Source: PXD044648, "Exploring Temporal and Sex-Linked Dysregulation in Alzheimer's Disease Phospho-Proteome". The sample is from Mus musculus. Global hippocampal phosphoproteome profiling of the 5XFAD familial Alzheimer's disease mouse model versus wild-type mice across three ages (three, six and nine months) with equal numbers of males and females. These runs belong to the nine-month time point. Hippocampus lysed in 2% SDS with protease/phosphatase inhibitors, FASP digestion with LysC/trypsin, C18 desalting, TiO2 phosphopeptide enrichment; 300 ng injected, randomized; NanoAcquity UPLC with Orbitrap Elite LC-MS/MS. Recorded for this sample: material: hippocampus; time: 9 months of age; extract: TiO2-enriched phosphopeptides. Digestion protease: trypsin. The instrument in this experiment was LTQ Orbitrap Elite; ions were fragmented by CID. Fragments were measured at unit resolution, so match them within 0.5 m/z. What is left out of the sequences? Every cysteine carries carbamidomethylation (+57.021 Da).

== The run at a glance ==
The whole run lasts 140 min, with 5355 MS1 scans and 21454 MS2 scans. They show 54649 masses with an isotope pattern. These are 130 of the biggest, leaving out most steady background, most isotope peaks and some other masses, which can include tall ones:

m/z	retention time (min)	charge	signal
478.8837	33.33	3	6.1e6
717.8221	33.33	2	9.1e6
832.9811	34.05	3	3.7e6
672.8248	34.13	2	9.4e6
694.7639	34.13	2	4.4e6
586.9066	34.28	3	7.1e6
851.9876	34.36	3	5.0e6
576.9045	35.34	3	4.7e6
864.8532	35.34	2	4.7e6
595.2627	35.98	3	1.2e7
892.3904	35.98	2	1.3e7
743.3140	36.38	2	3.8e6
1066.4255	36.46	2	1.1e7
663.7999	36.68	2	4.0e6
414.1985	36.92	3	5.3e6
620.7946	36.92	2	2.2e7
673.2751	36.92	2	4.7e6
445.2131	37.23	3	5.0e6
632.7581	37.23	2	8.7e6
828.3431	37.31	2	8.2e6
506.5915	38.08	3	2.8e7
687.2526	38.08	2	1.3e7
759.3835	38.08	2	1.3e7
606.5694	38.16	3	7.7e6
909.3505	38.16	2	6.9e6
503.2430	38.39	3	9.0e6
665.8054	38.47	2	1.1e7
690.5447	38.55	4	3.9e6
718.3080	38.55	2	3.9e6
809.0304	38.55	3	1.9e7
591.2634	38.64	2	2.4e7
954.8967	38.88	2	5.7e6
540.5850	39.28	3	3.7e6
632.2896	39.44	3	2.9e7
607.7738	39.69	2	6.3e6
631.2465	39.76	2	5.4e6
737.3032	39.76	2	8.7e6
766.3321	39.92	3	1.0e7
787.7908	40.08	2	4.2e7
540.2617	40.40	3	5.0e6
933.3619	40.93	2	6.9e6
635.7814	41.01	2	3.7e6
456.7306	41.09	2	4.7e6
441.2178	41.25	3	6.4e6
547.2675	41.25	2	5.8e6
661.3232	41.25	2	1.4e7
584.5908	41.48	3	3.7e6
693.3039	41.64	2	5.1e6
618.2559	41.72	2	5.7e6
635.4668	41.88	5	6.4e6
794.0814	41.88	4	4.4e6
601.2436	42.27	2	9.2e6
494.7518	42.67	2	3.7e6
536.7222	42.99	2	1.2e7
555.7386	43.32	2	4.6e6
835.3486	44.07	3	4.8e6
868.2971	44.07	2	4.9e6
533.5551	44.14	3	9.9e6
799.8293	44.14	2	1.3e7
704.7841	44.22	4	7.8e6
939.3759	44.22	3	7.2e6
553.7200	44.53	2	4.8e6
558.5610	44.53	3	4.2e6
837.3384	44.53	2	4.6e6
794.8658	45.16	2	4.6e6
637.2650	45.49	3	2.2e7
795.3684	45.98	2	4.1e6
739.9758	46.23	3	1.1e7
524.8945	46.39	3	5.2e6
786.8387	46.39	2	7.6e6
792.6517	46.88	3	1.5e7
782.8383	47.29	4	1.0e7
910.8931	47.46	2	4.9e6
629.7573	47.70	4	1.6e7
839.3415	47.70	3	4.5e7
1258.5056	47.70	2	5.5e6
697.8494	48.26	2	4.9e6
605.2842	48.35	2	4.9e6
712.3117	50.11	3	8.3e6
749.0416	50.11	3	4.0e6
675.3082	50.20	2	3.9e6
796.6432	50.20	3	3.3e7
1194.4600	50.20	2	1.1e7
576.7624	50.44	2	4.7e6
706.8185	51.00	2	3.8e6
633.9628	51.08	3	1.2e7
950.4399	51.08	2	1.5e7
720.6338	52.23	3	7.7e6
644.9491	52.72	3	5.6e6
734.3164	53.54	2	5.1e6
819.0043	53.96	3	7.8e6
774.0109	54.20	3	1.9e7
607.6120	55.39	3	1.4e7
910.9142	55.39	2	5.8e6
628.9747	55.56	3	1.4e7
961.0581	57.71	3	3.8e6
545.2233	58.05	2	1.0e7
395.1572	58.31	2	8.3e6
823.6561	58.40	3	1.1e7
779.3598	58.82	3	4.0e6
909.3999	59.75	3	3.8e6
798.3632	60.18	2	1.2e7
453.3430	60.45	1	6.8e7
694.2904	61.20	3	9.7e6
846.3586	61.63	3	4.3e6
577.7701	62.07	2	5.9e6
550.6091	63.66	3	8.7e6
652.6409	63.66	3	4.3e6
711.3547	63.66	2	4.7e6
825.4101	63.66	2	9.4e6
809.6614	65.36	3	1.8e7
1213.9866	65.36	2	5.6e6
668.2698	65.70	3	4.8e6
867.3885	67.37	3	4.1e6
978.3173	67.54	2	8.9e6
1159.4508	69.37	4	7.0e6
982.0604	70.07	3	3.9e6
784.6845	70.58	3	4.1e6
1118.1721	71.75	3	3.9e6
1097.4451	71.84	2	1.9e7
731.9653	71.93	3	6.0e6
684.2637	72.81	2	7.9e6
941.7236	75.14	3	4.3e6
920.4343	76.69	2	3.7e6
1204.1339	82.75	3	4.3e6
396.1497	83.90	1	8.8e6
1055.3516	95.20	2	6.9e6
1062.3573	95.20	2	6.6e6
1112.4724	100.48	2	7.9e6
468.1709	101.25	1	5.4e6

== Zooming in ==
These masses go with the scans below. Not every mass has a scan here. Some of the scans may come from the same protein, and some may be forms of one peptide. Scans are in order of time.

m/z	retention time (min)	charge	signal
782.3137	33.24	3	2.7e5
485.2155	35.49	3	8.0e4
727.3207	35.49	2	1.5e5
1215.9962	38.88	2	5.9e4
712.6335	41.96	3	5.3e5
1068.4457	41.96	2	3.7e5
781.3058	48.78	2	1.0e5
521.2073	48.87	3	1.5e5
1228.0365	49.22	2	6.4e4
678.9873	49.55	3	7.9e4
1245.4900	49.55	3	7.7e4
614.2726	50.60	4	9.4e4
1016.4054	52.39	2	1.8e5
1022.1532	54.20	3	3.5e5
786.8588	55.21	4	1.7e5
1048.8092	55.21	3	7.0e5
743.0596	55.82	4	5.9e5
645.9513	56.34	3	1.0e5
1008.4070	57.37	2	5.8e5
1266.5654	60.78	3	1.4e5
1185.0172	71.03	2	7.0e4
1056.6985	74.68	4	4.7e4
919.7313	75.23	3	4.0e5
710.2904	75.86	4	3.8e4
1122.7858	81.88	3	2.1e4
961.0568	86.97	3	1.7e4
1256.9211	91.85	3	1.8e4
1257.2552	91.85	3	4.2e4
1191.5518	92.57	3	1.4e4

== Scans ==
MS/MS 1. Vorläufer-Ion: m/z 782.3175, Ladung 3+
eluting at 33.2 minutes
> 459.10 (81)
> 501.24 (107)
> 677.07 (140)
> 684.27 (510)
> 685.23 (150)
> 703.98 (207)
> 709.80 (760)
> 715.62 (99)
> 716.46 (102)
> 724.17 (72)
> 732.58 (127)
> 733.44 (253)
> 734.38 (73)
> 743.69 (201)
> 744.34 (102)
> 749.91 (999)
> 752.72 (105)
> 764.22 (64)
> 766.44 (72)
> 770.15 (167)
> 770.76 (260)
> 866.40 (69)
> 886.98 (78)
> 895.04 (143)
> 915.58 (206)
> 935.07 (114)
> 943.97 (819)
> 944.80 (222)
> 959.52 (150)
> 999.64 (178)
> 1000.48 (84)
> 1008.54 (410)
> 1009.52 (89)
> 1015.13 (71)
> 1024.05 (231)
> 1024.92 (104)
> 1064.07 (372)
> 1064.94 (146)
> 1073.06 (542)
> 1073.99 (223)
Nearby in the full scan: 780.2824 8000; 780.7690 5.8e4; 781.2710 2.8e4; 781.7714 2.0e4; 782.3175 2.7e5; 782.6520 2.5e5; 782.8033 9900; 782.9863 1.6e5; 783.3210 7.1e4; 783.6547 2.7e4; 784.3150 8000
Identified fragments: y6 at 716.46, y15 2+ at 886.98, y16 2+ at 915.58, y17 2+ at 943.97, y18 2+ at 1008.54, y19 2+ at 1073.06, b4 at 459.10, y17-H3PO4 2+ at 895.04, y17-H2O 2+ at 935.07, y18-H3PO4 2+ at 959.52, y19-H3PO4 2+ at 1024.05, y19-H2O 2+ at 1064.07, b15-H3PO4 2+ at 766.44, parent-H3PO4 3+ at 749.91
First choice: AEEEGGSEEEGSDRS[+79.9663]PQESKK, probability 0.75; AEEEGGSEEEGSDRSPQES[+79.9663]KK, probability 0.05; anything else, probability 0.20
Protein: Neurofilament medium polypeptide (Nefm, P08553)

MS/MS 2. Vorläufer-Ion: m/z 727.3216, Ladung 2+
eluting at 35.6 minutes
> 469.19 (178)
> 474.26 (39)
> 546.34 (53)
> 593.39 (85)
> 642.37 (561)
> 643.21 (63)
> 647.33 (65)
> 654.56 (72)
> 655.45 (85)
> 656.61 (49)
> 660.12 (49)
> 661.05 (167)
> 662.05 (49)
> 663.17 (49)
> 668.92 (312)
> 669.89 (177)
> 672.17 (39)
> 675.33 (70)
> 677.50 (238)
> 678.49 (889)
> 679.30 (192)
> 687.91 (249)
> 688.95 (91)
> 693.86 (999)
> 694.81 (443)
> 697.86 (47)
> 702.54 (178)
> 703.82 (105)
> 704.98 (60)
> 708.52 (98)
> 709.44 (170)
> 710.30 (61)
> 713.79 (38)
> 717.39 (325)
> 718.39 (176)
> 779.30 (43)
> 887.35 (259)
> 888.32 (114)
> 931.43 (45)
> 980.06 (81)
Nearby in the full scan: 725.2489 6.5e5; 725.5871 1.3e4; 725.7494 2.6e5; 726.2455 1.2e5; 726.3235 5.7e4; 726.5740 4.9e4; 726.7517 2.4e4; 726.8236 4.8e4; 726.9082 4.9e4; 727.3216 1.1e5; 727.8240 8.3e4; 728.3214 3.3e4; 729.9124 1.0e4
Identified fragments: y5 at 546.34, y6 at 675.33, y8 at 887.35, b6 at 779.30, b4-H3PO4 at 469.19, b5-NH3 at 647.33, parent-H3PO4 2+ at 678.49, y8 13C at 888.32
First choice: KQET[+79.9663]PDEVGSQR, probability 0.90
Protein: Protein kinase C epsilon type (Prkce, P16054)

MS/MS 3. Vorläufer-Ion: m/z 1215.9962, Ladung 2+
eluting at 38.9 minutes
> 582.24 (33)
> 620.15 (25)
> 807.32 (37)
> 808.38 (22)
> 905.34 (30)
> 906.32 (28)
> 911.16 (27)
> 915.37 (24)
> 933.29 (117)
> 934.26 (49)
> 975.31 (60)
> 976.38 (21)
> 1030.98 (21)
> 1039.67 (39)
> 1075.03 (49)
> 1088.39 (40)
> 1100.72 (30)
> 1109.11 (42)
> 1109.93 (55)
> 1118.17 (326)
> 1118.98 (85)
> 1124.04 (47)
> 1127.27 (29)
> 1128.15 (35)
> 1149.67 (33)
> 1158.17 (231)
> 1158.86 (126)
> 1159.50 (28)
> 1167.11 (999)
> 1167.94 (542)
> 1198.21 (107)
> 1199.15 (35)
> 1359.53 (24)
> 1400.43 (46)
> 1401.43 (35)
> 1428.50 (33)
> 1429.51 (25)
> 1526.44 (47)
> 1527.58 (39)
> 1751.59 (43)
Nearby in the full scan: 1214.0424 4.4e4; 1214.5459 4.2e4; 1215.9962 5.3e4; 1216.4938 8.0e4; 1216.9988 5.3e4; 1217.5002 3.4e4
Identified fragments: y5 at 620.15, y8 at 933.29, y14 at 1526.44, y16 at 1751.59, y20 2+ at 1088.39, y21 2+ at 1124.04, y22 2+ at 1159.50, b9 at 905.34, y8-H2O at 915.37, y14-H3PO4 at 1428.50, y21-H3PO4 2+ at 1075.03, b7-H3PO4 at 582.24, b9-H3PO4 at 807.32, b15-H3PO4 at 1400.43, parent-H3PO4 2+ at 1167.11, b9-H3PO4 13C at 808.38, y8 13C at 934.26, b15-H3PO4 13C at 1401.43, y14 13C at 1527.58
First choice: LAAGAES[+79.9663]PQPASGNS[+79.9663]PSEDDRSK, probability 0.85; LAAGAES[+79.9663]PQPASGNSPS[+79.9663]EDDRSK, probability 0.05
Protein: Protein kinase C epsilon type (Prkce, P16054)

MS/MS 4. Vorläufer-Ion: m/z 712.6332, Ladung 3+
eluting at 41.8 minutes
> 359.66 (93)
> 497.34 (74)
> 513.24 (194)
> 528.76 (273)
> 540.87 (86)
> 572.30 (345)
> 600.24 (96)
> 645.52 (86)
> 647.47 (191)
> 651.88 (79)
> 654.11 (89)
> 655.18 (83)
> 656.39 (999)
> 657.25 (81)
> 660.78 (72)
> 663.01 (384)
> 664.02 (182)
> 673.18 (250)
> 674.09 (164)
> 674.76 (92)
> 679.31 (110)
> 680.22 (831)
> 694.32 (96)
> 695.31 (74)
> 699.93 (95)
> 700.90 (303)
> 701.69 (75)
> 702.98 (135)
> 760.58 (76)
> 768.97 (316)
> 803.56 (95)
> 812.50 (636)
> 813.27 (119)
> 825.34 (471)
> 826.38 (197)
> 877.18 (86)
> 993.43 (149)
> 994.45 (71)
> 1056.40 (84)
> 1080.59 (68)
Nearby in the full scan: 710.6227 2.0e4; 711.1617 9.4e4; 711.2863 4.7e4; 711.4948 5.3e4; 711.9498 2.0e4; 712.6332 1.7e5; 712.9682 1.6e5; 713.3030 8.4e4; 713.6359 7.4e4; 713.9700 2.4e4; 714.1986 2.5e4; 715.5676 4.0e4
Identified fragments: y6 2+ at 359.66, y9 at 1056.40, y9 2+ at 528.76, y10 2+ at 572.30, y12 2+ at 656.39, y14 2+ at 768.97, y15 2+ at 812.50, y16 2+ at 877.18, b6 at 513.24, b7 at 600.24, b9 at 825.34, b11 at 993.43, b11 2+ at 497.34, b12 at 1080.59, b12 2+ at 540.87, b8-H2O at 679.31, b15-H3PO4 2+ at 660.78, b15-H2O 2+ at 700.90, parent-H3PO4 3+ at 680.22, b9 13C at 826.38, b11 13C at 994.45
First choice: LAAGAESPQPASGNS[+79.9663]PSEDDR, probability 0.85; anything else, probability 0.15
Protein: Protein kinase C epsilon type (Prkce, P16054)

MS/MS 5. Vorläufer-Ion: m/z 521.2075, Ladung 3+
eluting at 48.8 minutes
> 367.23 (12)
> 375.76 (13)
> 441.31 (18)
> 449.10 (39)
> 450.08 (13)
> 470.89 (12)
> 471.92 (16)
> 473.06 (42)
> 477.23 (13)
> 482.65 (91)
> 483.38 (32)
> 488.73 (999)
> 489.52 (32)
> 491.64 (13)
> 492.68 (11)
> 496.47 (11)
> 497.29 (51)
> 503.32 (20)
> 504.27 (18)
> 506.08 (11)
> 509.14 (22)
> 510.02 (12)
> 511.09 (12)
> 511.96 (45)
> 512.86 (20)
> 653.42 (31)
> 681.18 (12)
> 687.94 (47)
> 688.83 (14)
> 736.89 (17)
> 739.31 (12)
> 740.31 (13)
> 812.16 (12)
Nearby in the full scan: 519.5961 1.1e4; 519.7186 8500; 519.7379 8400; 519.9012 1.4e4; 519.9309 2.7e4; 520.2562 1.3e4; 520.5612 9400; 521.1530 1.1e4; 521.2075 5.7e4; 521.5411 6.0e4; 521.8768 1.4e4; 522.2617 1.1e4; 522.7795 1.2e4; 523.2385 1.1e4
Identified fragments: b12 2+ at 653.42, y9-H2O 2+ at 497.29, b13-H3PO4 2+ at 687.94, parent-H3PO4 3+ at 488.73
First choice: SNHVLAQMDHGDS[+79.9663]A, probability 0.99
Protein: RAS guanyl-releasing protein 1 (Rasgrp1, Q9Z1S3)

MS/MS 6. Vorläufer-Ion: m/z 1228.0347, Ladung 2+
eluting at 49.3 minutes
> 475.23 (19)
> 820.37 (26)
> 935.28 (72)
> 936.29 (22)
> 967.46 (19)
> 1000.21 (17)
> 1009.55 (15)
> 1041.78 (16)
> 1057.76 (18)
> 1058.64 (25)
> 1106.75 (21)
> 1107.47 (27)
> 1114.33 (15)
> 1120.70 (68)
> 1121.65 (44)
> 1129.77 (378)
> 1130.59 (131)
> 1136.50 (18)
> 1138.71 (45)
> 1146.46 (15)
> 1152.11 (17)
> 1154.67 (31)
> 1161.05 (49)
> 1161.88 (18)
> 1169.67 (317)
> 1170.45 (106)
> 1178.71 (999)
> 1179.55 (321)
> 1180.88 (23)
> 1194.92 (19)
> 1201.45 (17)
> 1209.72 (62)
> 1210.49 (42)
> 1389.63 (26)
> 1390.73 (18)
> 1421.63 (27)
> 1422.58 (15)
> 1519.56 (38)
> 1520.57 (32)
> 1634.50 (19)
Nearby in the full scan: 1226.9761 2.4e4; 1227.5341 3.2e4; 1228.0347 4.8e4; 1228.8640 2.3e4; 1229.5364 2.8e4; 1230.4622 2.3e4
Identified fragments: y4 at 475.23, y13 at 1519.56, y20 2+ at 1106.75, b8 at 820.37, b9 at 935.28, b21 2+ at 1154.67, y13-H3PO4 at 1421.63, b12-H2O at 1146.46, b14-H3PO4 at 1389.63, parent-H3PO4 2+ at 1178.71, b9 13C at 936.29, b14-H3PO4 13C at 1390.73, y13-H3PO4 13C at 1422.58, y13 13C at 1520.57
First choice: LQHTGPADDGATRS[+79.9663]PS[+79.9663]IDSIQK picked at isotope +1, probability 0.50; LQHTGPADDGAT[+79.9663]RSPS[+79.9663]IDSIQK picked at isotope +1, probability 0.15; LQHTGPADDGATRS[+79.9663]PSIDS[+79.9663]IQK picked at isotope +1, probability 0.15; LQHTGPADDGAT[+79.9663]RSPSIDS[+79.9663]IQK picked at isotope +1, probability 0.05; anything else, probability 0.15
Protein: Plakophilin-4 (Pkp4, Q68FH0)

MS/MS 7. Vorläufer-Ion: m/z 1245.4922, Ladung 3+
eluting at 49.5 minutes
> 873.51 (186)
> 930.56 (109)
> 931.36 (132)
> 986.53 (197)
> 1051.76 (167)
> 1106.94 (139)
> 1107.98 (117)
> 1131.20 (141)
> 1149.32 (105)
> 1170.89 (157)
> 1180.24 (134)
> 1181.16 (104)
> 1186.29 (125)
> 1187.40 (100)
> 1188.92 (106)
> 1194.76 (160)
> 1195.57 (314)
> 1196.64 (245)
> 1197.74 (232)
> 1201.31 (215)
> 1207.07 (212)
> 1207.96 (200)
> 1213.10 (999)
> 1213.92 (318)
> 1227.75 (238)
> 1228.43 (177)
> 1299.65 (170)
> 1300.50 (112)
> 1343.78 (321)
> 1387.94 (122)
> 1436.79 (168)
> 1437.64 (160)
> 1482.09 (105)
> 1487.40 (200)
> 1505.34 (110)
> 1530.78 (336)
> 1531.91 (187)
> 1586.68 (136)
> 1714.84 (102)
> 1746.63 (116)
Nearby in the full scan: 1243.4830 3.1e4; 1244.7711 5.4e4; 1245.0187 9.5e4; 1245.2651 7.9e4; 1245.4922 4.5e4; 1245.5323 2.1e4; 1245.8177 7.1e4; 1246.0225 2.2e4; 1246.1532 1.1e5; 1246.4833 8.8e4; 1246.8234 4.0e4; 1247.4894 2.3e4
Identified fragments: y14 2+ at 873.51, y17 2+ at 1051.76, y19 2+ at 1180.24, y23 2+ at 1343.78, y25 2+ at 1436.79, y27 2+ at 1530.78, y30 3+ at 1149.32, b16 at 1746.63, y19-H3PO4 2+ at 1131.20, y26 2+ or b26 2+ at 1487.40, parent-H3PO4 3+ at 1213.10
First choice: CEQEQSTGEAQGAEQLQDAEEEKDDS[+79.9663]NEEENK, probability 0.85; anything else, probability 0.15
Protein: Thioredoxin-related transmembrane protein 4 (Tmx4, Q8C0L0)

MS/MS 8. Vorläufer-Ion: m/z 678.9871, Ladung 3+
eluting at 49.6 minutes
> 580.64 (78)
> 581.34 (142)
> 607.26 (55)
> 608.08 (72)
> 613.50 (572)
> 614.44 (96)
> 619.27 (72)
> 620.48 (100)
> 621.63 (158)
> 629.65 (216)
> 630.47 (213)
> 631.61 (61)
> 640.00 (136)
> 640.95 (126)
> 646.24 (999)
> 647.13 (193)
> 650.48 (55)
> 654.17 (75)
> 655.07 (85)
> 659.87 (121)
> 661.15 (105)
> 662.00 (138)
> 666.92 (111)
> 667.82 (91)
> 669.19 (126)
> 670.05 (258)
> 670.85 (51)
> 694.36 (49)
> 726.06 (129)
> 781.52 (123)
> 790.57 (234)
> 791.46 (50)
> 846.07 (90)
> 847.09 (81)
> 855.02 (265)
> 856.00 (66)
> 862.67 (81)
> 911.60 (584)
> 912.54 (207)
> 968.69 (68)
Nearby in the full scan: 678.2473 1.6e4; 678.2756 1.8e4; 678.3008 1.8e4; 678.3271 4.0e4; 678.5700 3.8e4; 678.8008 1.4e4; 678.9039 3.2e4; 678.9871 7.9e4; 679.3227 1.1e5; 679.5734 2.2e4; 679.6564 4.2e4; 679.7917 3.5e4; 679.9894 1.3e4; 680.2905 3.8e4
Identified fragments: y14 2+ at 726.06, y15 2+ at 790.57, y16 2+ at 855.02, y17 2+ at 911.60, y17 3+ at 608.08, y18 2+ at 968.69, y6-H2O at 581.34, y17-H3PO4 2+ at 862.67, y18-H3PO4 3+ at 613.50, b12-H3PO4 2+ at 621.63
First choice: VNLEESTGVENS[+79.9663]PAGARPK, probability 0.85; anything else, probability 0.15
Protein: Sec1 family domain-containing protein 1 (Scfd1, Q8BRF7)

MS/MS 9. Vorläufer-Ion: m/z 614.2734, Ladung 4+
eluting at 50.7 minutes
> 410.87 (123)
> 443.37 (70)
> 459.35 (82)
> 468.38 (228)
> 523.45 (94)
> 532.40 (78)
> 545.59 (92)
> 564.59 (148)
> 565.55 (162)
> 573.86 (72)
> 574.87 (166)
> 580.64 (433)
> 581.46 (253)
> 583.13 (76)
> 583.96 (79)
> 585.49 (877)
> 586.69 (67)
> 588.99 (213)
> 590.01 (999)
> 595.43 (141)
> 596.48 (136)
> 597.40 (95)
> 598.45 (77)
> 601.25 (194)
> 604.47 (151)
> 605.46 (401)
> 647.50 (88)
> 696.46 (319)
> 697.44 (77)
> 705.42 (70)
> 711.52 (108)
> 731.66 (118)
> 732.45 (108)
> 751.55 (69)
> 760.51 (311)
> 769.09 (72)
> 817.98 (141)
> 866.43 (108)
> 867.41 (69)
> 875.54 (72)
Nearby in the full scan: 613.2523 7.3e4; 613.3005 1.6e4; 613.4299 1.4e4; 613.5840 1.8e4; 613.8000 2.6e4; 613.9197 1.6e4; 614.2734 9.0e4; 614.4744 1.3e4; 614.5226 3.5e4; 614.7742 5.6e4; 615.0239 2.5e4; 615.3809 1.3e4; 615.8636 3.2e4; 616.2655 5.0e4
Identified fragments: y11 2+ at 696.46, y13 2+ at 760.51, y14 2+ at 817.98, y15 2+ at 875.54, b7 at 705.42, b8 2+ at 410.87, b9 2+ at 468.38, b11 2+ at 532.40, y11-H3PO4 2+ at 647.50, y13-H3PO4 2+ at 711.52, y14-H3PO4 2+ at 769.09, b12-H2O 2+ at 573.86, parent-H3PO4 4+ at 590.01
First choice: LQHTGPADDGATRS[+79.9663]PS[+79.9663]IDSIQK, probability 0.35; LQHTGPADDGATRS[+79.9663]PSIDS[+79.9663]IQK, probability 0.30; LQHTGPADDGAT[+79.9663]RS[+79.9663]PSIDSIQK, probability 0.15; LQHTGPADDGATRSPS[+79.9663]IDS[+79.9663]IQK, probability 0.05; anything else, probability 0.15
Protein: Plakophilin-4 (Pkp4, Q68FH0)

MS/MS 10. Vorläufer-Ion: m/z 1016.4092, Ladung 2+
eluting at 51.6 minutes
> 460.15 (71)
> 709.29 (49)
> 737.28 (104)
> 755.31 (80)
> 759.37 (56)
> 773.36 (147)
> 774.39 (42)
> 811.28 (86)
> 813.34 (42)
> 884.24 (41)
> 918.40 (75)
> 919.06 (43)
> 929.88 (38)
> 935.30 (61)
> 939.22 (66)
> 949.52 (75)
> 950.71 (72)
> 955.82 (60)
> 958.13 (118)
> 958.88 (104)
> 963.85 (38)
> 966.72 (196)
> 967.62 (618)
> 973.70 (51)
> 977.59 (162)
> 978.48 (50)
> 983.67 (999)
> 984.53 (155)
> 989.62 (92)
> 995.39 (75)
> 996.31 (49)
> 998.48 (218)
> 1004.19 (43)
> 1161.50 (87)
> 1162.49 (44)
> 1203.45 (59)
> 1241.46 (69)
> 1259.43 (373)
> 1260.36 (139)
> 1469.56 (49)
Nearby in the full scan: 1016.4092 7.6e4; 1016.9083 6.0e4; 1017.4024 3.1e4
Identified fragments: y7 at 811.28, y9 at 995.39, y11 at 1259.43, y13 at 1469.56, b8 at 773.36, y11-H3PO4 at 1161.50, y11-H2O at 1241.46, y15-H2O 2+ at 813.34, b8-H2O at 755.31, b10-H3PO4 at 939.22, b12-H2O at 1203.45, parent-H3PO4 2+ at 967.62, b8 13C at 774.39, y9 13C at 996.31, y11 13C at 1260.36
First choice: M[+15.9949]GPSSSPIPS[+79.9663]PSPS[+79.9663]PTDSK, probability 0.30; M[+15.9949]GPSSSPIPS[+79.9663]PS[+79.9663]PSPTDSK, probability 0.20; M[+15.9949]GPSSSPIPSPS[+79.9663]PS[+79.9663]PTDSK, probability 0.15; M[+15.9949]GPSSSPIPS[+79.9663]PSPSPTDS[+79.9663]K, probability 0.10; anything else, probability 0.25
Protein: Protein kinase C gamma type (Prkcg, P63318), if the peptide is right

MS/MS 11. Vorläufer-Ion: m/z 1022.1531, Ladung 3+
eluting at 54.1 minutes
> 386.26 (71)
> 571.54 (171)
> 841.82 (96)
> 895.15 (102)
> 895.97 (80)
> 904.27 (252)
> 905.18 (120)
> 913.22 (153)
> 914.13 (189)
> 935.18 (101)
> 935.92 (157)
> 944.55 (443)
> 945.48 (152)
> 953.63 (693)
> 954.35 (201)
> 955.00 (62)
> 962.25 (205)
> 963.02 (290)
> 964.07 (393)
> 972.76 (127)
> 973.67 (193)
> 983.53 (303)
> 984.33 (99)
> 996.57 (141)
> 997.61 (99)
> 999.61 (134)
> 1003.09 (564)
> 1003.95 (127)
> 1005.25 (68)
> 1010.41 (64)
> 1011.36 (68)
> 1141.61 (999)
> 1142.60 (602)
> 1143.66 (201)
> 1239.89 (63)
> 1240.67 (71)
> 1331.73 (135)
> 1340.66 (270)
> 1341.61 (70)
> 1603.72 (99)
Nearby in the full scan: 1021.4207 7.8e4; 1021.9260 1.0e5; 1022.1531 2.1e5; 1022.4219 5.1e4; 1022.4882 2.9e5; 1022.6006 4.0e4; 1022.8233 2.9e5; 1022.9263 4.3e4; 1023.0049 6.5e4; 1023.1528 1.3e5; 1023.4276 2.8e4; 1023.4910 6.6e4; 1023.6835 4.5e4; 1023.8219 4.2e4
Identified fragments: y4 at 386.26, y10 at 973.67, y12 at 1141.61, y12 2+ at 571.54, y13 at 1240.67, b18 2+ at 913.22, b19-H2O 2+ at 953.63, b18-H2O 2+ or b18-NH3 2+ at 904.27, b20-H3PO4 2+ or b19 2+ at 962.25
First choice: SAT[+79.9663]PATDGRATPATEESTVPATQSSALPAAK, probability 0.20; SATPATDGRAT[+79.9663]PATEESTVPATQSSALPAAK, probability 0.15; S[+79.9663]ATPATDGRATPATEESTVPATQSSALPAAK, probability 0.15; anything else, probability 0.50
Protein: CaM kinase-like vesicle-associated protein (Camkv, Q3UHL1), if the peptide is right

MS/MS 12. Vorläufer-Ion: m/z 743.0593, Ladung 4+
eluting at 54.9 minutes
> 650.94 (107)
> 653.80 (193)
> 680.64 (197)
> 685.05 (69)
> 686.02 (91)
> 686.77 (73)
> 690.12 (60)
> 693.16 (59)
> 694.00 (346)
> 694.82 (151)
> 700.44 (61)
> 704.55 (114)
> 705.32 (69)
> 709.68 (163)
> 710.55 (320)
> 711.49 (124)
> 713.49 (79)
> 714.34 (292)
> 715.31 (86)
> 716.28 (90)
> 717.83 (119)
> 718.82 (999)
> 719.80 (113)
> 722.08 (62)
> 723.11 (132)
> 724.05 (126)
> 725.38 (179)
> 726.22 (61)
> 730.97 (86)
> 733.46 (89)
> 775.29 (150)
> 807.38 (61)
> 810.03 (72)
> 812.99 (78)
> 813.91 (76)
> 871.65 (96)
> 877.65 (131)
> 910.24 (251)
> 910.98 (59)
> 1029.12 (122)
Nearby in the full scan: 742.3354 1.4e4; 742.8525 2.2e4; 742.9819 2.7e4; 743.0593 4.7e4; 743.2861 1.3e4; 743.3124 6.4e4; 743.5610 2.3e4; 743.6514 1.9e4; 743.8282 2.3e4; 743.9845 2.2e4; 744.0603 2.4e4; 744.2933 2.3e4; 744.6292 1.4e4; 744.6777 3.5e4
Identified fragments: y11 2+ at 650.94, y12 2+ at 700.44, b7-H3PO4 at 725.38, y24 3+ or a8 at 910.24, parent-H3PO4 4+ at 718.82
First choice: LQDS[+79.9663]SDPDTGSEEEVSSRLS[+79.9663]PPHSPR, probability 0.25; LQDSS[+79.9663]DPDTGSEEEVSSRLS[+79.9663]PPHSPR, probability 0.20; LQDS[+79.9663]SDPDTGSEEEVSSRLSPPHS[+79.9663]PR, probability 0.15; LQDSS[+79.9663]DPDTGSEEEVSSRLSPPHS[+79.9663]PR, probability 0.15; anything else, probability 0.25
Protein: Rho guanine nucleotide exchange factor 2 (Arhgef2, Q60875), if the peptide is right

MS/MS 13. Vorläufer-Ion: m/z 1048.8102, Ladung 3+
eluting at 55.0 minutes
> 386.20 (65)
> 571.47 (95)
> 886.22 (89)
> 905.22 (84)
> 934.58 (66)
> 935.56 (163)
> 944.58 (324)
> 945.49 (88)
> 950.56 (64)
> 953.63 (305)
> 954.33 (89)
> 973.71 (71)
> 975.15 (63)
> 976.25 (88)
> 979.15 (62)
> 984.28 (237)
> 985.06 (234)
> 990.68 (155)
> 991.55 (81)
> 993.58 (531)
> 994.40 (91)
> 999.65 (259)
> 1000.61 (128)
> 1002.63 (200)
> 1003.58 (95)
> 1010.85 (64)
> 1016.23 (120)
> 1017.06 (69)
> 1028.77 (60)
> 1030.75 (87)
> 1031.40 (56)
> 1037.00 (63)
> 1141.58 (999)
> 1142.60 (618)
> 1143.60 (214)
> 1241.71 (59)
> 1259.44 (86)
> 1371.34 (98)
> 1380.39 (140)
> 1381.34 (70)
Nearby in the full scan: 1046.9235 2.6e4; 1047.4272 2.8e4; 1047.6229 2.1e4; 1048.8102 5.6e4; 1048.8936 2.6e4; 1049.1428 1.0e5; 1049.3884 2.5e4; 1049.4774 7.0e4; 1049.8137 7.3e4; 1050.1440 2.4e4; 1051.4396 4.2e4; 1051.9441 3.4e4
Identified fragments: y4 at 386.20, y10 at 973.71, y12 at 1141.58, y12 2+ at 571.47, b19 2+ at 1002.63, b27 2+ at 1380.39, b19-H3PO4 2+ at 953.63, b19-H2O 2+ at 993.58, b27-H2O 2+ at 1371.34, b13-H3PO4 or y25-H2O 2+ at 1259.44, parent-H3PO4 3+ at 1016.23, y12 13C at 1142.60
First choice: SAT[+79.9663]PATDGRAT[+79.9663]PATEESTVPATQSSALPAAK, probability 0.10; SAT[+79.9663]PATDGRATPATEES[+79.9663]TVPATQSSALPAAK, probability 0.10; SATPATDGRAT[+79.9663]PATEES[+79.9663]TVPATQSSALPAAK, probability 0.05; S[+79.9663]ATPATDGRAT[+79.9663]PATEESTVPATQSSALPAAK, probability 0.05; anything else, probability 0.70
Protein: CaM kinase-like vesicle-associated protein (Camkv, Q3UHL1), if the peptide is right

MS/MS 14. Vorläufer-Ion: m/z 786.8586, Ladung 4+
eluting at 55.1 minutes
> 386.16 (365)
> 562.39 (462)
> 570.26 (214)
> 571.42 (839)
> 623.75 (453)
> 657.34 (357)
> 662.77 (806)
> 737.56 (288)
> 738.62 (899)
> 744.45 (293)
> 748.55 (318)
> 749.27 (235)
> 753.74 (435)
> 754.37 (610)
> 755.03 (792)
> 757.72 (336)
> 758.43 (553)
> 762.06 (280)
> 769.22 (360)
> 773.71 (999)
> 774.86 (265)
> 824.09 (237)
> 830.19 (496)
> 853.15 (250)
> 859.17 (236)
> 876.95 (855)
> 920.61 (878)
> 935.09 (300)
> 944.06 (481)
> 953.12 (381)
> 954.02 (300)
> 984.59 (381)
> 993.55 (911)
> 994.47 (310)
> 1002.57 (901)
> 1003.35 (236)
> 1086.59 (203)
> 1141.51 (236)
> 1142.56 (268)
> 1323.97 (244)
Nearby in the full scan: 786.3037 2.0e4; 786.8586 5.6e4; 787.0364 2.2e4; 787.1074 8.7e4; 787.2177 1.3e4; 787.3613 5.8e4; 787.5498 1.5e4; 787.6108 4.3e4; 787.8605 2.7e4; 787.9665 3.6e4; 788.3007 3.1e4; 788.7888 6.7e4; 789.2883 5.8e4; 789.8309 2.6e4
Identified fragments: y4 at 386.16, y6 at 570.26, y7 at 657.34, y8 at 744.45, y12 at 1141.51, y12 2+ at 571.42, b16 2+ at 859.17, b18 2+ at 953.12, b19 2+ at 1002.57, b21 2+ at 1086.59, b26 2+ at 1323.97
First choice: SAT[+79.9663]PATDGRAT[+79.9663]PATEESTVPATQSSALPAAK, probability 0.15; S[+79.9663]AT[+79.9663]PATDGRATPATEESTVPATQSSALPAAK, probability 0.10; SATPATDGRAT[+79.9663]PATEES[+79.9663]TVPATQSSALPAAK, probability 0.10; S[+79.9663]ATPATDGRAT[+79.9663]PATEESTVPATQSSALPAAK, probability 0.10; anything else, probability 0.55
Protein: CaM kinase-like vesicle-associated protein (Camkv, Q3UHL1), if the peptide is right

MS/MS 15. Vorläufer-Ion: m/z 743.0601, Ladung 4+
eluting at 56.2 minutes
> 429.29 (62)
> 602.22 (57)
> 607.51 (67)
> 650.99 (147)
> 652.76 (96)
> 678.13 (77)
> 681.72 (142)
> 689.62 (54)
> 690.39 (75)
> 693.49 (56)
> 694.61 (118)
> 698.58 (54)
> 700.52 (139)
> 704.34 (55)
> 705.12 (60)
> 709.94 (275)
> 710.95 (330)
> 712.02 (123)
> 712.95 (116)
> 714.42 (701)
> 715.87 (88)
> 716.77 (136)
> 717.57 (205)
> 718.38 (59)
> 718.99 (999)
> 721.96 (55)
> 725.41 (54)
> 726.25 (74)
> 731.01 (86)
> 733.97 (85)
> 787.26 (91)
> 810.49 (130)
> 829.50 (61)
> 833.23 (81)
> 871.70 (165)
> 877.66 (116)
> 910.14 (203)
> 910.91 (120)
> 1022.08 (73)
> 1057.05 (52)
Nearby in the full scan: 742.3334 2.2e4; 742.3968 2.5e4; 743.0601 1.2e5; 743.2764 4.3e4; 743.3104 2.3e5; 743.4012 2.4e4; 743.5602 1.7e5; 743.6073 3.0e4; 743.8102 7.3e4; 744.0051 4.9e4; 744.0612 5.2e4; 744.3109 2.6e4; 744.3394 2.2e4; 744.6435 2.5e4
Identified fragments: y6 at 690.39, y7 2+ at 429.29, y10 2+ at 607.51, y11 2+ at 650.99, y12 2+ at 700.52, y14 2+ at 829.50, y18 3+ at 678.13, y21 3+ at 787.26, b6 at 726.25, b19 2+ at 1057.05, y13-H3PO4 2+ at 715.87, b7-H3PO4 at 725.41, parent-H3PO4 4+ at 718.99
First choice: LQDS[+79.9663]SDPDTGSEEEVSSRLS[+79.9663]PPHSPR, probability 0.35; LQDSS[+79.9663]DPDTGSEEEVSSRLS[+79.9663]PPHSPR, probability 0.30; LQDS[+79.9663]SDPDTGSEEEVSSRLSPPHS[+79.9663]PR, probability 0.05; LQDSS[+79.9663]DPDTGSEEEVSSRLSPPHS[+79.9663]PR, probability 0.05; anything else, probability 0.25
Protein: Rho guanine nucleotide exchange factor 2 (Arhgef2, Q60875), if the peptide is right

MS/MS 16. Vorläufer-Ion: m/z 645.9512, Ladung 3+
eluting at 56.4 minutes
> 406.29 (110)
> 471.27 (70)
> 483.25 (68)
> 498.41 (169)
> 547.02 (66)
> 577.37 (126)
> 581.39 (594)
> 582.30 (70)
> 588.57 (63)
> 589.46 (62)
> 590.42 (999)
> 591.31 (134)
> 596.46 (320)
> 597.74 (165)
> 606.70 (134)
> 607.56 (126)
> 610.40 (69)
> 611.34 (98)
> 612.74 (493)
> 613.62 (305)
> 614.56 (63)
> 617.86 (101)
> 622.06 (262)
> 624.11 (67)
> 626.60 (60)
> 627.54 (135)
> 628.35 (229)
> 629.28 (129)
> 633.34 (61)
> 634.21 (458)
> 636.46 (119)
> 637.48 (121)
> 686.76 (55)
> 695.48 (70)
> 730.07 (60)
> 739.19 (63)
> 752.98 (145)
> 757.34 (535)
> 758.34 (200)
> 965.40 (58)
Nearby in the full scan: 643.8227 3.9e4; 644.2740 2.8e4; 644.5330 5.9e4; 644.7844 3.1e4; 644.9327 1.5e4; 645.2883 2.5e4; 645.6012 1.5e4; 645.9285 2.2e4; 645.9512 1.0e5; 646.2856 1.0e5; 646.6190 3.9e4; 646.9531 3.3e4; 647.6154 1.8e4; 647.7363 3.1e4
Identified fragments: y7 2+ at 406.29, y9 2+ at 498.41, y11 2+ at 590.42, b8 at 757.34, b10 2+ at 471.27, y12-H3PO4 2+ at 597.74, b8 13C at 758.34
First choice: MGPSSSPIPSPSPS[+79.9663]PTDSK, probability 0.35; MGPSSSPIPSPS[+79.9663]PSPTDSK, probability 0.30; MGPSSSPIPSPSPSPTDS[+79.9663]K, probability 0.10; MGPSSSPIPS[+79.9663]PSPSPTDSK, probability 0.10; anything else, probability 0.15
Protein: Protein kinase C gamma type (Prkcg, P63318)

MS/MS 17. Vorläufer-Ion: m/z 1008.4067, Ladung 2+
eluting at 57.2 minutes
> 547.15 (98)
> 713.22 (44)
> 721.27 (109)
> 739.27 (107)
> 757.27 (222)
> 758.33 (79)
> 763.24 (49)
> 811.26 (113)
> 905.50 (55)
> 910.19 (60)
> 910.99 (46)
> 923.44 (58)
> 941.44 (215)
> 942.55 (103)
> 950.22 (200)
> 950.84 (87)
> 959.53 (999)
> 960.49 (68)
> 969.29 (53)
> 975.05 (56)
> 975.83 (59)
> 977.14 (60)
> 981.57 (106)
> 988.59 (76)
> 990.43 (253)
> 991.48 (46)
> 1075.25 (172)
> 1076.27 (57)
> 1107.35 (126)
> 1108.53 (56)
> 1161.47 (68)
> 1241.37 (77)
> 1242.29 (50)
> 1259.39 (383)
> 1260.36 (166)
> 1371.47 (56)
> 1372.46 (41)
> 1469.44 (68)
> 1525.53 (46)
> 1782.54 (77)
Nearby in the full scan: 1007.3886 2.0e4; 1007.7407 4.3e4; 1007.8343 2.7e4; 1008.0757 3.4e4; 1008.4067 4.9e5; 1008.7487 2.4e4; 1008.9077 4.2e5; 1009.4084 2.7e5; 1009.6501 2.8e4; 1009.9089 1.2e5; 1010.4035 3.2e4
Identified fragments: y7 at 811.26, y9 at 1075.25, y11 at 1259.39, b8 at 757.27, b10 at 941.44, b17 at 1782.54, y7-H3PO4 at 713.22, y11-H3PO4 at 1161.47, y11-H2O at 1241.37, b8-H2O at 739.27, b10-H2O at 923.44, b12-H3PO4 at 1107.35, b6 or y5 at 547.15, parent-H3PO4 2+ at 959.53, b8 13C at 758.33, b10 13C at 942.55, y9 13C at 1076.27, b12-H3PO4 13C at 1108.53, y11 13C at 1260.36
First choice: MGPSSSPIPSPS[+79.9663]PS[+79.9663]PTDSK, probability 0.60; MGPSSSPIPSPS[+79.9663]PSPTDS[+79.9663]K, probability 0.10; MGPSSSPIPSPS[+79.9663]PSPT[+79.9663]DSK, probability 0.05; MGPSSSPIPSPSPS[+79.9663]PTDS[+79.9663]K, probability 0.05; anything else, probability 0.20
Protein: Protein kinase C gamma type (Prkcg, P63318)

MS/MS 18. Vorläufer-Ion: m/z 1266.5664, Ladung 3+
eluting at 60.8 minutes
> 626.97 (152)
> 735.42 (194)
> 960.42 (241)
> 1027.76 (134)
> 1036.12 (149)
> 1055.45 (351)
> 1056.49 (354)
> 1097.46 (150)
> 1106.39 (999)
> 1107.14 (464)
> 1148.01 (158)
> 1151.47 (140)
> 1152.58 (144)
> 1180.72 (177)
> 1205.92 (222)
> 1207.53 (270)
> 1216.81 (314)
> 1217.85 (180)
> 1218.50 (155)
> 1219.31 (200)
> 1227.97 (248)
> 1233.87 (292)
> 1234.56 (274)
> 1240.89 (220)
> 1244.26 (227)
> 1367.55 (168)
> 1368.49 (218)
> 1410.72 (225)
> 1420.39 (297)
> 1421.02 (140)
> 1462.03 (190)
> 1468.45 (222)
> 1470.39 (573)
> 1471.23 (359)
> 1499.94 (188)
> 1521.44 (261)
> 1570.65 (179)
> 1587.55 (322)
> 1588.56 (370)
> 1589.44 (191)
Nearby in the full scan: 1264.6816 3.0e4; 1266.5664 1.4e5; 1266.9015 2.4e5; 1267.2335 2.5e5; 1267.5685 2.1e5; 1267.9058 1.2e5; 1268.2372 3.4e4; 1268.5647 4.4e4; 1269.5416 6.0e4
Identified fragments: y13 at 1367.55, y14 at 1468.45, y21 2+ at 1055.45, y25 2+ at 1227.97, y30 2+ at 1470.39, b11 at 960.42, b18 at 1587.55, y16-H3PO4 at 1570.65, y25-H2O 2+ at 1218.50, y29-H2O 2+ at 1410.72, y30-H3PO4 2+ at 1421.02, b24-H2O 2+ at 1056.49, y22 2+ or y23-H3PO4 2+ at 1106.39, parent-H3PO4 3+ at 1233.87, b18 13C at 1588.56
First choice: SATPATDGSATPATDGSVTPATDGSITPATDGSVT[+79.9663]PATDR, probability 0.30; SATPATDGSATPATDGSVTPATDGSITPATDGS[+79.9663]VTPATDR, probability 0.20; SATPATDGSATPATDGSVTPATDGSITPAT[+79.9663]DGSVTPATDR, probability 0.05; anything else, probability 0.45
Protein: CaM kinase-like vesicle-associated protein (Camkv, Q3UHL1), if the peptide is right

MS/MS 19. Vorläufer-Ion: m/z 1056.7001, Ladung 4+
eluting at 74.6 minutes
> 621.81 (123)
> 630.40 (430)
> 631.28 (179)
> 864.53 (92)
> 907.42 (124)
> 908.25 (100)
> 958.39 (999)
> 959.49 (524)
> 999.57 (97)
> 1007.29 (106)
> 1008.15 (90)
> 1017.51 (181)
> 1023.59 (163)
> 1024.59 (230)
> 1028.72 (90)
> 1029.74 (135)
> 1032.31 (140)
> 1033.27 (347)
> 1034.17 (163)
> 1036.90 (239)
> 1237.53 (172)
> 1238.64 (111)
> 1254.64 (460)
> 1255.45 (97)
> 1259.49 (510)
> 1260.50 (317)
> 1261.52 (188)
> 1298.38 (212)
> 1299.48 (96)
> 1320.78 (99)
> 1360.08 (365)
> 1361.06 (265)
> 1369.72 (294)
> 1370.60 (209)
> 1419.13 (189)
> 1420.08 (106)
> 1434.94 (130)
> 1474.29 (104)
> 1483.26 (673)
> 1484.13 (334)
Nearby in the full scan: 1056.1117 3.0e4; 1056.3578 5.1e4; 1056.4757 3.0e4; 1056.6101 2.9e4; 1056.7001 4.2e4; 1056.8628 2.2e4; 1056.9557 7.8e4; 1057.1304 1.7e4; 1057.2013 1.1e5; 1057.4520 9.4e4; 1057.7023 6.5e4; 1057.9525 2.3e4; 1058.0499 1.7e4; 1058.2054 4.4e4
Identified fragments: y10 at 1259.49, y10 2+ at 630.40, b11 at 1237.53, b22 2+ at 1254.64, b24 2+ at 1369.72, b25 2+ at 1419.13, b26 2+ at 1483.26, b24-H3PO4 2+ at 1320.78, parent-H3PO4 4+ at 1032.31, b11 13C at 1238.64, y10 13C at 1260.50
First choice: YGTELNQGDMKPPSYDS[+79.9663]DEGNETEVQPQQNSQLMWK, probability 0.20; YGTELNQGDMKPPS[+79.9663]YDSDEGNETEVQPQQNSQLMWK, probability 0.20; YGTELNQGDMKPPSY[+79.9663]DSDEGNETEVQPQQNSQLMWK, probability 0.10; YGTELNQGDMKPPSYDSDEGNET[+79.9663]EVQPQQNSQLMWK, probability 0.05; anything else, probability 0.45
Protein: Striatin (Strn, O55106), if the peptide is right

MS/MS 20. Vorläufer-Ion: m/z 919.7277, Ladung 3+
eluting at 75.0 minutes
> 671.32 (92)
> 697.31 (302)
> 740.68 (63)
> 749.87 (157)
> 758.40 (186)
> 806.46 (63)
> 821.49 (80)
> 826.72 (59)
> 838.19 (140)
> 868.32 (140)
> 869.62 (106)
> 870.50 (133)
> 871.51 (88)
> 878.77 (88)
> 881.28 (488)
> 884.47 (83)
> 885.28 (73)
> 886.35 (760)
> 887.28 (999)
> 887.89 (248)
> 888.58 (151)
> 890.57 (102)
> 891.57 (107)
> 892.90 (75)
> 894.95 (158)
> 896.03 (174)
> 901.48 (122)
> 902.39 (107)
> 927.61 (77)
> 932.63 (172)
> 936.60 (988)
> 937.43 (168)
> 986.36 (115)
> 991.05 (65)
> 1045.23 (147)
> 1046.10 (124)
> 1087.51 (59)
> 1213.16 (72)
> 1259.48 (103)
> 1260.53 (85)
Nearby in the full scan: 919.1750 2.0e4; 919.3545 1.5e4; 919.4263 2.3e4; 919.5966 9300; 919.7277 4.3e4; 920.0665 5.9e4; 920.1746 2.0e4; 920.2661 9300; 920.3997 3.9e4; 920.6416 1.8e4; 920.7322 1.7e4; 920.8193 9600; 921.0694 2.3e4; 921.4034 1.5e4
Identified fragments: y6 at 671.32, y7 at 758.40, y10 at 1087.51, y13 2+ at 749.87, y14 2+ at 806.46, y15 2+ at 887.89, y16 2+ at 936.60, b9 at 886.35, b12 at 1259.48, b16 2+ at 884.47, b22 2+ at 1213.16, y16-H2O 2+ at 927.61, b9-H2O at 868.32, b15-H2O 2+ at 826.72, parent-H3PO4 3+ at 887.28, b12 13C at 1260.53
First choice: GPPEGSETMPYIDES[+79.9663]PTMSPQLSAR, probability 0.50; GPPEGSETMPYIDESPTMS[+79.9663]PQLSAR, probability 0.40
Protein: Active breakpoint cluster region-related protein (Abr, Q5SSL4)

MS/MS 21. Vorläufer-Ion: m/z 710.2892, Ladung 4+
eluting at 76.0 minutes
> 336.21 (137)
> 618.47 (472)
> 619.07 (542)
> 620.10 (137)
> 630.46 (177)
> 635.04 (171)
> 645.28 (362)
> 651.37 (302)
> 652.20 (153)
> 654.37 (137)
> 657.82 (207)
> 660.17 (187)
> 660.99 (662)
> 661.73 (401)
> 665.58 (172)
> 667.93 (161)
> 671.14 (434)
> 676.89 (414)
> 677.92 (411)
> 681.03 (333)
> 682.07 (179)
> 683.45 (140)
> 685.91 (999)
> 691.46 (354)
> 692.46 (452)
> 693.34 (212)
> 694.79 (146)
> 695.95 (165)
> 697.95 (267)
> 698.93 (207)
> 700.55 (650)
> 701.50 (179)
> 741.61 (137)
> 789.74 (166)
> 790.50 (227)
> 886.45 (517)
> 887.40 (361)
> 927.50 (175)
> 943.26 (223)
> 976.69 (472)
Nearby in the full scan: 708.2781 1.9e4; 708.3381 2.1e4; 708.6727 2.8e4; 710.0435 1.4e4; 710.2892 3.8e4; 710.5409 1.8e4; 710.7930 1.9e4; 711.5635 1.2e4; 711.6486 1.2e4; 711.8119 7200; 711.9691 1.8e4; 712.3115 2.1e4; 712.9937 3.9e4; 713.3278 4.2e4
Identified fragments: y6 at 671.14, y6 2+ at 336.21, y11 2+ at 667.93, y13 2+ at 789.74, y16 2+ at 976.69, b9 at 886.45, b12 2+ at 630.46, y12-H3PO4 2+ at 683.45, b7 or y6-NH3 at 654.37, parent-H3PO4 4+ at 685.91, b9 13C at 887.40
First choice: GPPEGSETMPYIDES[+79.9663]PTMS[+79.9663]PQLSAR picked at isotope +1, probability 0.60; GPPEGSETMPYIDES[+79.9663]PT[+79.9663]MSPQLSAR picked at isotope +1, probability 0.10; anything else, probability 0.30
Protein: Active breakpoint cluster region-related protein (Abr, Q5SSL4), if the peptide is right

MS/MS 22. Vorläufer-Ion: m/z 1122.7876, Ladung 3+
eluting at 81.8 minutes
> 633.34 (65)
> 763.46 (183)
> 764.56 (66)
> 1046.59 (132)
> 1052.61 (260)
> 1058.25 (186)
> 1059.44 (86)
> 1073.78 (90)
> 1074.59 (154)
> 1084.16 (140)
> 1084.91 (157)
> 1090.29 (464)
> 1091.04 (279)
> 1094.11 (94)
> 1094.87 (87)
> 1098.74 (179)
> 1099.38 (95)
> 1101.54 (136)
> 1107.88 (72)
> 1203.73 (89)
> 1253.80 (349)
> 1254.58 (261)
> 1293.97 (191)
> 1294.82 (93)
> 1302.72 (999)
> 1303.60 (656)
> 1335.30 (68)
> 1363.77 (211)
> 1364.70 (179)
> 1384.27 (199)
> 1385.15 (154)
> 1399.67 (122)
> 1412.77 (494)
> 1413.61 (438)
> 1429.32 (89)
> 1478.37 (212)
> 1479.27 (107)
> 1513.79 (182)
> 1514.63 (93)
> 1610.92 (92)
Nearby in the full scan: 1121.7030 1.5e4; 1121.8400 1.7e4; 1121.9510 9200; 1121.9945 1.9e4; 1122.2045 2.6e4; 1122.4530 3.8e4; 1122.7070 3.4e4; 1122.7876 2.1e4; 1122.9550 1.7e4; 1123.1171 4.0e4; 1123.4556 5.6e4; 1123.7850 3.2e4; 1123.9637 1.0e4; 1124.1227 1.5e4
Identified fragments: y18 2+ at 1101.54, y20 2+ at 1203.73, y22 2+ at 1302.72, y23 2+ at 1384.27, y24 2+ at 1412.77, y26 2+ at 1513.79, b7 at 763.46, b28 2+ at 1610.92, y23-H3PO4 2+ at 1335.30, y24-H3PO4 2+ at 1363.77, y25-H3PO4 2+ at 1429.32, y21 2+ or y22-H3PO4 2+ at 1253.80, b27-H3PO4 2+ or y25 2+ at 1478.37, parent-H3PO4 3+ at 1090.29, b7 13C at 764.56
First choice: VLQAMGYPTGFDADIECISSDEKS[+79.9663]DNES[+79.9663]K, probability 0.15; VLQAMGYPTGFDADIECISS[+79.9663]DEKSDNES[+79.9663]K, probability 0.15; VLQAMGYPTGFDADIECIS[+79.9663]SDEKSDNES[+79.9663]K, probability 0.15; VLQAMGYPTGFDADIECISS[+79.9663]DEKS[+79.9663]DNESK, probability 0.15; anything else, probability 0.40
Protein: Spermatid perinuclear RNA-binding protein (Strbp, Q91WM1), if the peptide is right

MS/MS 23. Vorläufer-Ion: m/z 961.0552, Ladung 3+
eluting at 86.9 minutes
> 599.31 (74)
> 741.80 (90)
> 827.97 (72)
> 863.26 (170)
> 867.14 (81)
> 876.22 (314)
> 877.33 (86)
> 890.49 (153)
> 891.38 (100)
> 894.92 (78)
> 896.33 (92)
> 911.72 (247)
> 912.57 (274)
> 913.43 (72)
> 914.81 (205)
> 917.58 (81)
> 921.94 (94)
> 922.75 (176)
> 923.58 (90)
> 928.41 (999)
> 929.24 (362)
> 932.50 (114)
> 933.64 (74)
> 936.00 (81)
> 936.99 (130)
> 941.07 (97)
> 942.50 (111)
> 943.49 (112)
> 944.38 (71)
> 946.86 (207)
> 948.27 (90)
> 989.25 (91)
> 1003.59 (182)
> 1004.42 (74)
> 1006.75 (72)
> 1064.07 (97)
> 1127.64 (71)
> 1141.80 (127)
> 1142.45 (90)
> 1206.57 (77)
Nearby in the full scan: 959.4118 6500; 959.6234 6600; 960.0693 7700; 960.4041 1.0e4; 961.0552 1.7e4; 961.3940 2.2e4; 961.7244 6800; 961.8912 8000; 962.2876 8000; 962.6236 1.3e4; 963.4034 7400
Identified fragments: y6 at 876.22, y7 at 989.25, y14 2+ at 914.81, y18 2+ at 1141.80, y19 2+ at 1206.57, b6 at 599.31, b16 2+ at 890.49, b17 2+ at 946.86, b18 2+ at 1003.59, parent-H3PO4 3+ at 928.41, y6 13C at 877.33
First choice: ALVADEPEDLDT[+79.9663]EDEGLIS[+79.9663]FEEER, probability 0.90
Protein: ATP-binding cassette sub-family A member 2 (Abca2, P41234)

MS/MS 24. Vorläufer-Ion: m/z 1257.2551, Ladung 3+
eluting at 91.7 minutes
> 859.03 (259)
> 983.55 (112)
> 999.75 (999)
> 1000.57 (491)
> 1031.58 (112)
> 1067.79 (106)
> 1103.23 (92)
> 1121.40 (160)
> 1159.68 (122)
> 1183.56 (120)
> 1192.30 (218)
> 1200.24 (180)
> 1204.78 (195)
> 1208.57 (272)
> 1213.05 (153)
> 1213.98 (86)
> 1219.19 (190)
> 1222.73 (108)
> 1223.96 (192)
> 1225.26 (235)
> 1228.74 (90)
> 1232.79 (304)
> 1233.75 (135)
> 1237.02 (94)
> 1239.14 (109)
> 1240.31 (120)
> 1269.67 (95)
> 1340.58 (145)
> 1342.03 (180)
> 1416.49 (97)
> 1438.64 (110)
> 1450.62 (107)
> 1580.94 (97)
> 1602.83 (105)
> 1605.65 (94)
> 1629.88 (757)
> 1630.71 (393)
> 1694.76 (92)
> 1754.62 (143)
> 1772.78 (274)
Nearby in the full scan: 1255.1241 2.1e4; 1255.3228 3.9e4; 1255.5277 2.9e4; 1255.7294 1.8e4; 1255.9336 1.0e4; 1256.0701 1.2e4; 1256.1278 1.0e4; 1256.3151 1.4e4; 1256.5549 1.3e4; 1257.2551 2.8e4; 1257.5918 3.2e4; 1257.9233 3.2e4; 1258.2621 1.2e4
Identified fragments: y16 2+ at 859.03, y19 2+ at 999.75, y30 2+ at 1580.94, y25-H3PO4 2+ at 1269.67, b24-H3PO4 2+ at 1204.78
First choice: EATPLPPPENSSS[+79.9663]PSSLPALGPLWTTNEEGGEAVEK picked at isotope +1, probability 0.25; EATPLPPPENSS[+79.9663]SPSSLPALGPLWTTNEEGGEAVEK picked at isotope +1, probability 0.05; EAT[+79.9663]PLPPPENSSSPSSLPALGPLWTTNEEGGEAVEK picked at isotope +1, probability 0.05; EATPLPPPENSSSPSS[+79.9663]LPALGPLWTTNEEGGEAVEK picked at isotope +1, probability 0.05; anything else, probability 0.60
Protein: GRB10-interacting GYF protein 1 (Gigyf1, Q99MR1), if the peptide is right

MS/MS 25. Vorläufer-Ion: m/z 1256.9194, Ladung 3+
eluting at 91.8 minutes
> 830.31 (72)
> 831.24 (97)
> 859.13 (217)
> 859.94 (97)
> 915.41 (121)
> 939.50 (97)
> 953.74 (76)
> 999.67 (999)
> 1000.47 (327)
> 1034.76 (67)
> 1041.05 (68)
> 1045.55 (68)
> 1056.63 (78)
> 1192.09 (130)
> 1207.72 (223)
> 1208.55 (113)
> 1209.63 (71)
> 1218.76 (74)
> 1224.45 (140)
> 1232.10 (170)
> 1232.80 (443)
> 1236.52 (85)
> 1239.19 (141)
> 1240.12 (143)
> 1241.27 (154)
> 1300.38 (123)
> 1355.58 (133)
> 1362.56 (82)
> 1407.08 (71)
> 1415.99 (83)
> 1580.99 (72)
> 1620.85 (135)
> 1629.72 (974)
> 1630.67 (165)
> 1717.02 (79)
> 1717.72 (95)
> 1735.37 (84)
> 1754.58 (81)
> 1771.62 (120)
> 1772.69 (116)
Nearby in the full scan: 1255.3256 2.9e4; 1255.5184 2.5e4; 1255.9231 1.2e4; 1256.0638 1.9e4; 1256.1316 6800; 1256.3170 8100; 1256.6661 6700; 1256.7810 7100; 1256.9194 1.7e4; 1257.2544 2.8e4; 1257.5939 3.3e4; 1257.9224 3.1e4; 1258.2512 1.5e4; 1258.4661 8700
Identified fragments: y16 at 1717.02, y16 2+ at 859.13, y19 2+ at 999.67, y23 2+ at 1192.09, y31 2+ at 1629.72, y17 2+ or b9-NH3 at 915.41, y26 2+ or b27-H3PO4 2+ at 1362.56, y35-H3PO4 2+ or b17 at 1771.62, parent-H3PO4 3+ at 1224.45
First choice: EATPLPPPENSSS[+79.9663]PSSLPALGPLWTTNEEGGEAVEK, probability 0.40; EAT[+79.9663]PLPPPENSSSPSSLPALGPLWTTNEEGGEAVEK, probability 0.15; EATPLPPPENS[+79.9663]SSPSSLPALGPLWTTNEEGGEAVEK, probability 0.10; EATPLPPPENSS[+79.9663]SPSSLPALGPLWTTNEEGGEAVEK, probability 0.10; anything else, probability 0.25
Protein: GRB10-interacting GYF protein 1 (Gigyf1, Q99MR1), if the peptide is right

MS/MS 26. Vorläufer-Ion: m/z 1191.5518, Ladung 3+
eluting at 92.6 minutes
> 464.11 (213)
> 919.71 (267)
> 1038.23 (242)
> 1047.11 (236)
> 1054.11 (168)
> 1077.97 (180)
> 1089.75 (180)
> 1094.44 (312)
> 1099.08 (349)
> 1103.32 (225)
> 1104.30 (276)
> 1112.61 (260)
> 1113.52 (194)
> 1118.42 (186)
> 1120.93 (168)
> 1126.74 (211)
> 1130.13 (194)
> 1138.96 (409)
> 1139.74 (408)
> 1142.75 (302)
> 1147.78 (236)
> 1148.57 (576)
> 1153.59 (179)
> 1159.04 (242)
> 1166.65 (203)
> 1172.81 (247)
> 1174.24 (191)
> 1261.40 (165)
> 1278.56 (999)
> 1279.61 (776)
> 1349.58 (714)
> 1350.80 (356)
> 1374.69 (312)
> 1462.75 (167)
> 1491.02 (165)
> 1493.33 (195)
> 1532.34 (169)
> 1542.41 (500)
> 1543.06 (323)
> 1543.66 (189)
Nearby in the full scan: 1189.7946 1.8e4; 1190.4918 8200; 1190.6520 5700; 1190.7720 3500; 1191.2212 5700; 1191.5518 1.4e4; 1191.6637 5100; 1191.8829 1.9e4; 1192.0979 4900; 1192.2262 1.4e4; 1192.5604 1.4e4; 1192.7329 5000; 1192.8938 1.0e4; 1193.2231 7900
Identified fragments: y4 at 464.11, y11 at 1278.56, y12 at 1349.58, y13 at 1462.75, y16 2+ at 919.71, y18 2+ at 1038.23, y19 2+ at 1118.42, y27 2+ at 1542.41, b19 2+ at 1112.61, b26 2+ at 1491.02, b18-H2O 2+ at 1047.11, b19-H2O 2+ at 1103.32, b20-H3PO4 2+ at 1099.08, b20-H2O 2+ at 1138.96, b20 2+ or b21-H3PO4 2+ at 1147.78, b22 2+ or y11-NH3 at 1261.40, y27-H3PO4 2+ or y26 2+ at 1493.33, parent-H3PO4 3+ at 1159.04, y11 13C at 1279.61
First choice: ENVFPGSTTRTFCGT[+79.9663]PDYIAPEIIAYQPYGK, probability 0.60; ENVFPGS[+79.9663]TTRTFCGTPDYIAPEIIAYQPYGK, probability 0.15; ENVFPGSTTRT[+79.9663]FCGTPDYIAPEIIAYQPYGK, probability 0.05; ENVFPGST[+79.9663]TRTFCGTPDYIAPEIIAYQPYGK, probability 0.05; anything else, probability 0.15
Protein: Protein kinase C gamma type (Prkcg, P63318)

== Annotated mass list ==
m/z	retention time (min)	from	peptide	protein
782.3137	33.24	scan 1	AEEEGGSEEEGSDRS[+79.9663]PQESKK (site uncertain)	Nefm
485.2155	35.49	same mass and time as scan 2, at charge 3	KQET[+79.9663]PDEVGSQR	Prkce
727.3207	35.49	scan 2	KQET[+79.9663]PDEVGSQR	Prkce
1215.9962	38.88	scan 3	LAAGAES[+79.9663]PQPASGNS[+79.9663]PSEDDRSK (site uncertain)	Prkce
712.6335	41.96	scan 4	LAAGAESPQPASGNS[+79.9663]PSEDDR	Prkce
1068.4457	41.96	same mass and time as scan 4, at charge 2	LAAGAESPQPASGNS[+79.9663]PSEDDR	Prkce
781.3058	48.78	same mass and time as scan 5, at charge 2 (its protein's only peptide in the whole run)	SNHVLAQMDHGDS[+79.9663]A	Rasgrp1 (rests on one peptide)
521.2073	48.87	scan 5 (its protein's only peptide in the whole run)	SNHVLAQMDHGDS[+79.9663]A	Rasgrp1 (rests on one peptide)
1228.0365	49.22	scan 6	LQHTGPADDGATRS[+79.9663]PS[+79.9663]IDSIQK picked at isotope +1 (site uncertain)	Pkp4
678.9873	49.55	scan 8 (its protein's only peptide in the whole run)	VNLEESTGVENS[+79.9663]PAGARPK	Scfd1 (rests on one peptide)
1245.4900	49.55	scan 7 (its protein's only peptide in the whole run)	CEQEQSTGEAQGAEQLQDAEEEKDDS[+79.9663]NEEENK	Tmx4 (rests on one peptide)
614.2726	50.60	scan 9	LQHTGPADDGATRS[+79.9663]PS[+79.9663]IDSIQK (site uncertain)	Pkp4
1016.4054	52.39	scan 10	M[+15.9949]GPSSSPIPS[+79.9663]PSPS[+79.9663]PTDSK (only a guess)	Prkcg, if the peptide is right
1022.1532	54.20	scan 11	SAT[+79.9663]PATDGRATPATEESTVPATQSSALPAAK (only a guess)	Camkv, if the peptide is right
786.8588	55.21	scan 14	SAT[+79.9663]PATDGRAT[+79.9663]PATEESTVPATQSSALPAAK (only a guess)	Camkv, if the peptide is right
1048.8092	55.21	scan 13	SAT[+79.9663]PATDGRAT[+79.9663]PATEESTVPATQSSALPAAK (only a guess)	Camkv, if the peptide is right
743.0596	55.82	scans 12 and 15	LQDS[+79.9663]SDPDTGSEEEVSSRLS[+79.9663]PPHSPR (only a guess)	Arhgef2, if the peptide is right
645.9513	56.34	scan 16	MGPSSSPIPSPSPS[+79.9663]PTDSK (site uncertain)	Prkcg
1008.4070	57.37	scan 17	MGPSSSPIPSPS[+79.9663]PS[+79.9663]PTDSK (site uncertain)	Prkcg
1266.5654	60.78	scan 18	SATPATDGSATPATDGSVTPATDGSITPATDGSVT[+79.9663]PATDR (only a guess)	Camkv, if the peptide is right
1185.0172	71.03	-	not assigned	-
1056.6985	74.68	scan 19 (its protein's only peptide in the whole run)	YGTELNQGDMKPPSYDS[+79.9663]DEGNETEVQPQQNSQLMWK (only a guess)	Strn, if the peptide is right (rests on one peptide)
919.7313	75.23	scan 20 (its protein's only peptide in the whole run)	GPPEGSETMPYIDES[+79.9663]PTMSPQLSAR (site uncertain)	Abr (rests on one peptide)
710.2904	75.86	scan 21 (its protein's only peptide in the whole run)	GPPEGSETMPYIDES[+79.9663]PTMS[+79.9663]PQLSAR picked at isotope +1 (uncertain)	Abr, if the peptide is right (rests on one peptide)
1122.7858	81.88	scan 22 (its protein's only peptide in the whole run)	VLQAMGYPTGFDADIECISSDEKS[+79.9663]DNES[+79.9663]K (only a guess)	Strbp, if the peptide is right (rests on one peptide)
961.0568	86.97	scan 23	ALVADEPEDLDT[+79.9663]EDEGLIS[+79.9663]FEEER	Abca2
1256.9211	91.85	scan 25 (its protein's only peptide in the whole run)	EATPLPPPENSSS[+79.9663]PSSLPALGPLWTTNEEGGEAVEK (only a guess)	Gigyf1, if the peptide is right (rests on one peptide)
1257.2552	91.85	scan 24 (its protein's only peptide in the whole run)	EATPLPPPENSSS[+79.9663]PSSLPALGPLWTTNEEGGEAVEK picked at isotope +1 (only a guess)	Gigyf1, if the peptide is right (rests on one peptide)
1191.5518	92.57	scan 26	ENVFPGSTTRTFCGT[+79.9663]PDYIAPEIIAYQPYGK (site uncertain)	Prkcg

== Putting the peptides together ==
- Scans 2, 3 and 4: 3 peptides of Protein kinase C epsilon type (Prkce, P16054). These scans cover residues 225-236 and 323-345 of its 737 residues.
- Scans 16, 17 and 26: 2 peptides of Protein kinase C gamma type (Prkcg, P63318). These scans cover residues 317-335 and 504-534 of its 697 residues. Scan 10 may belong here too.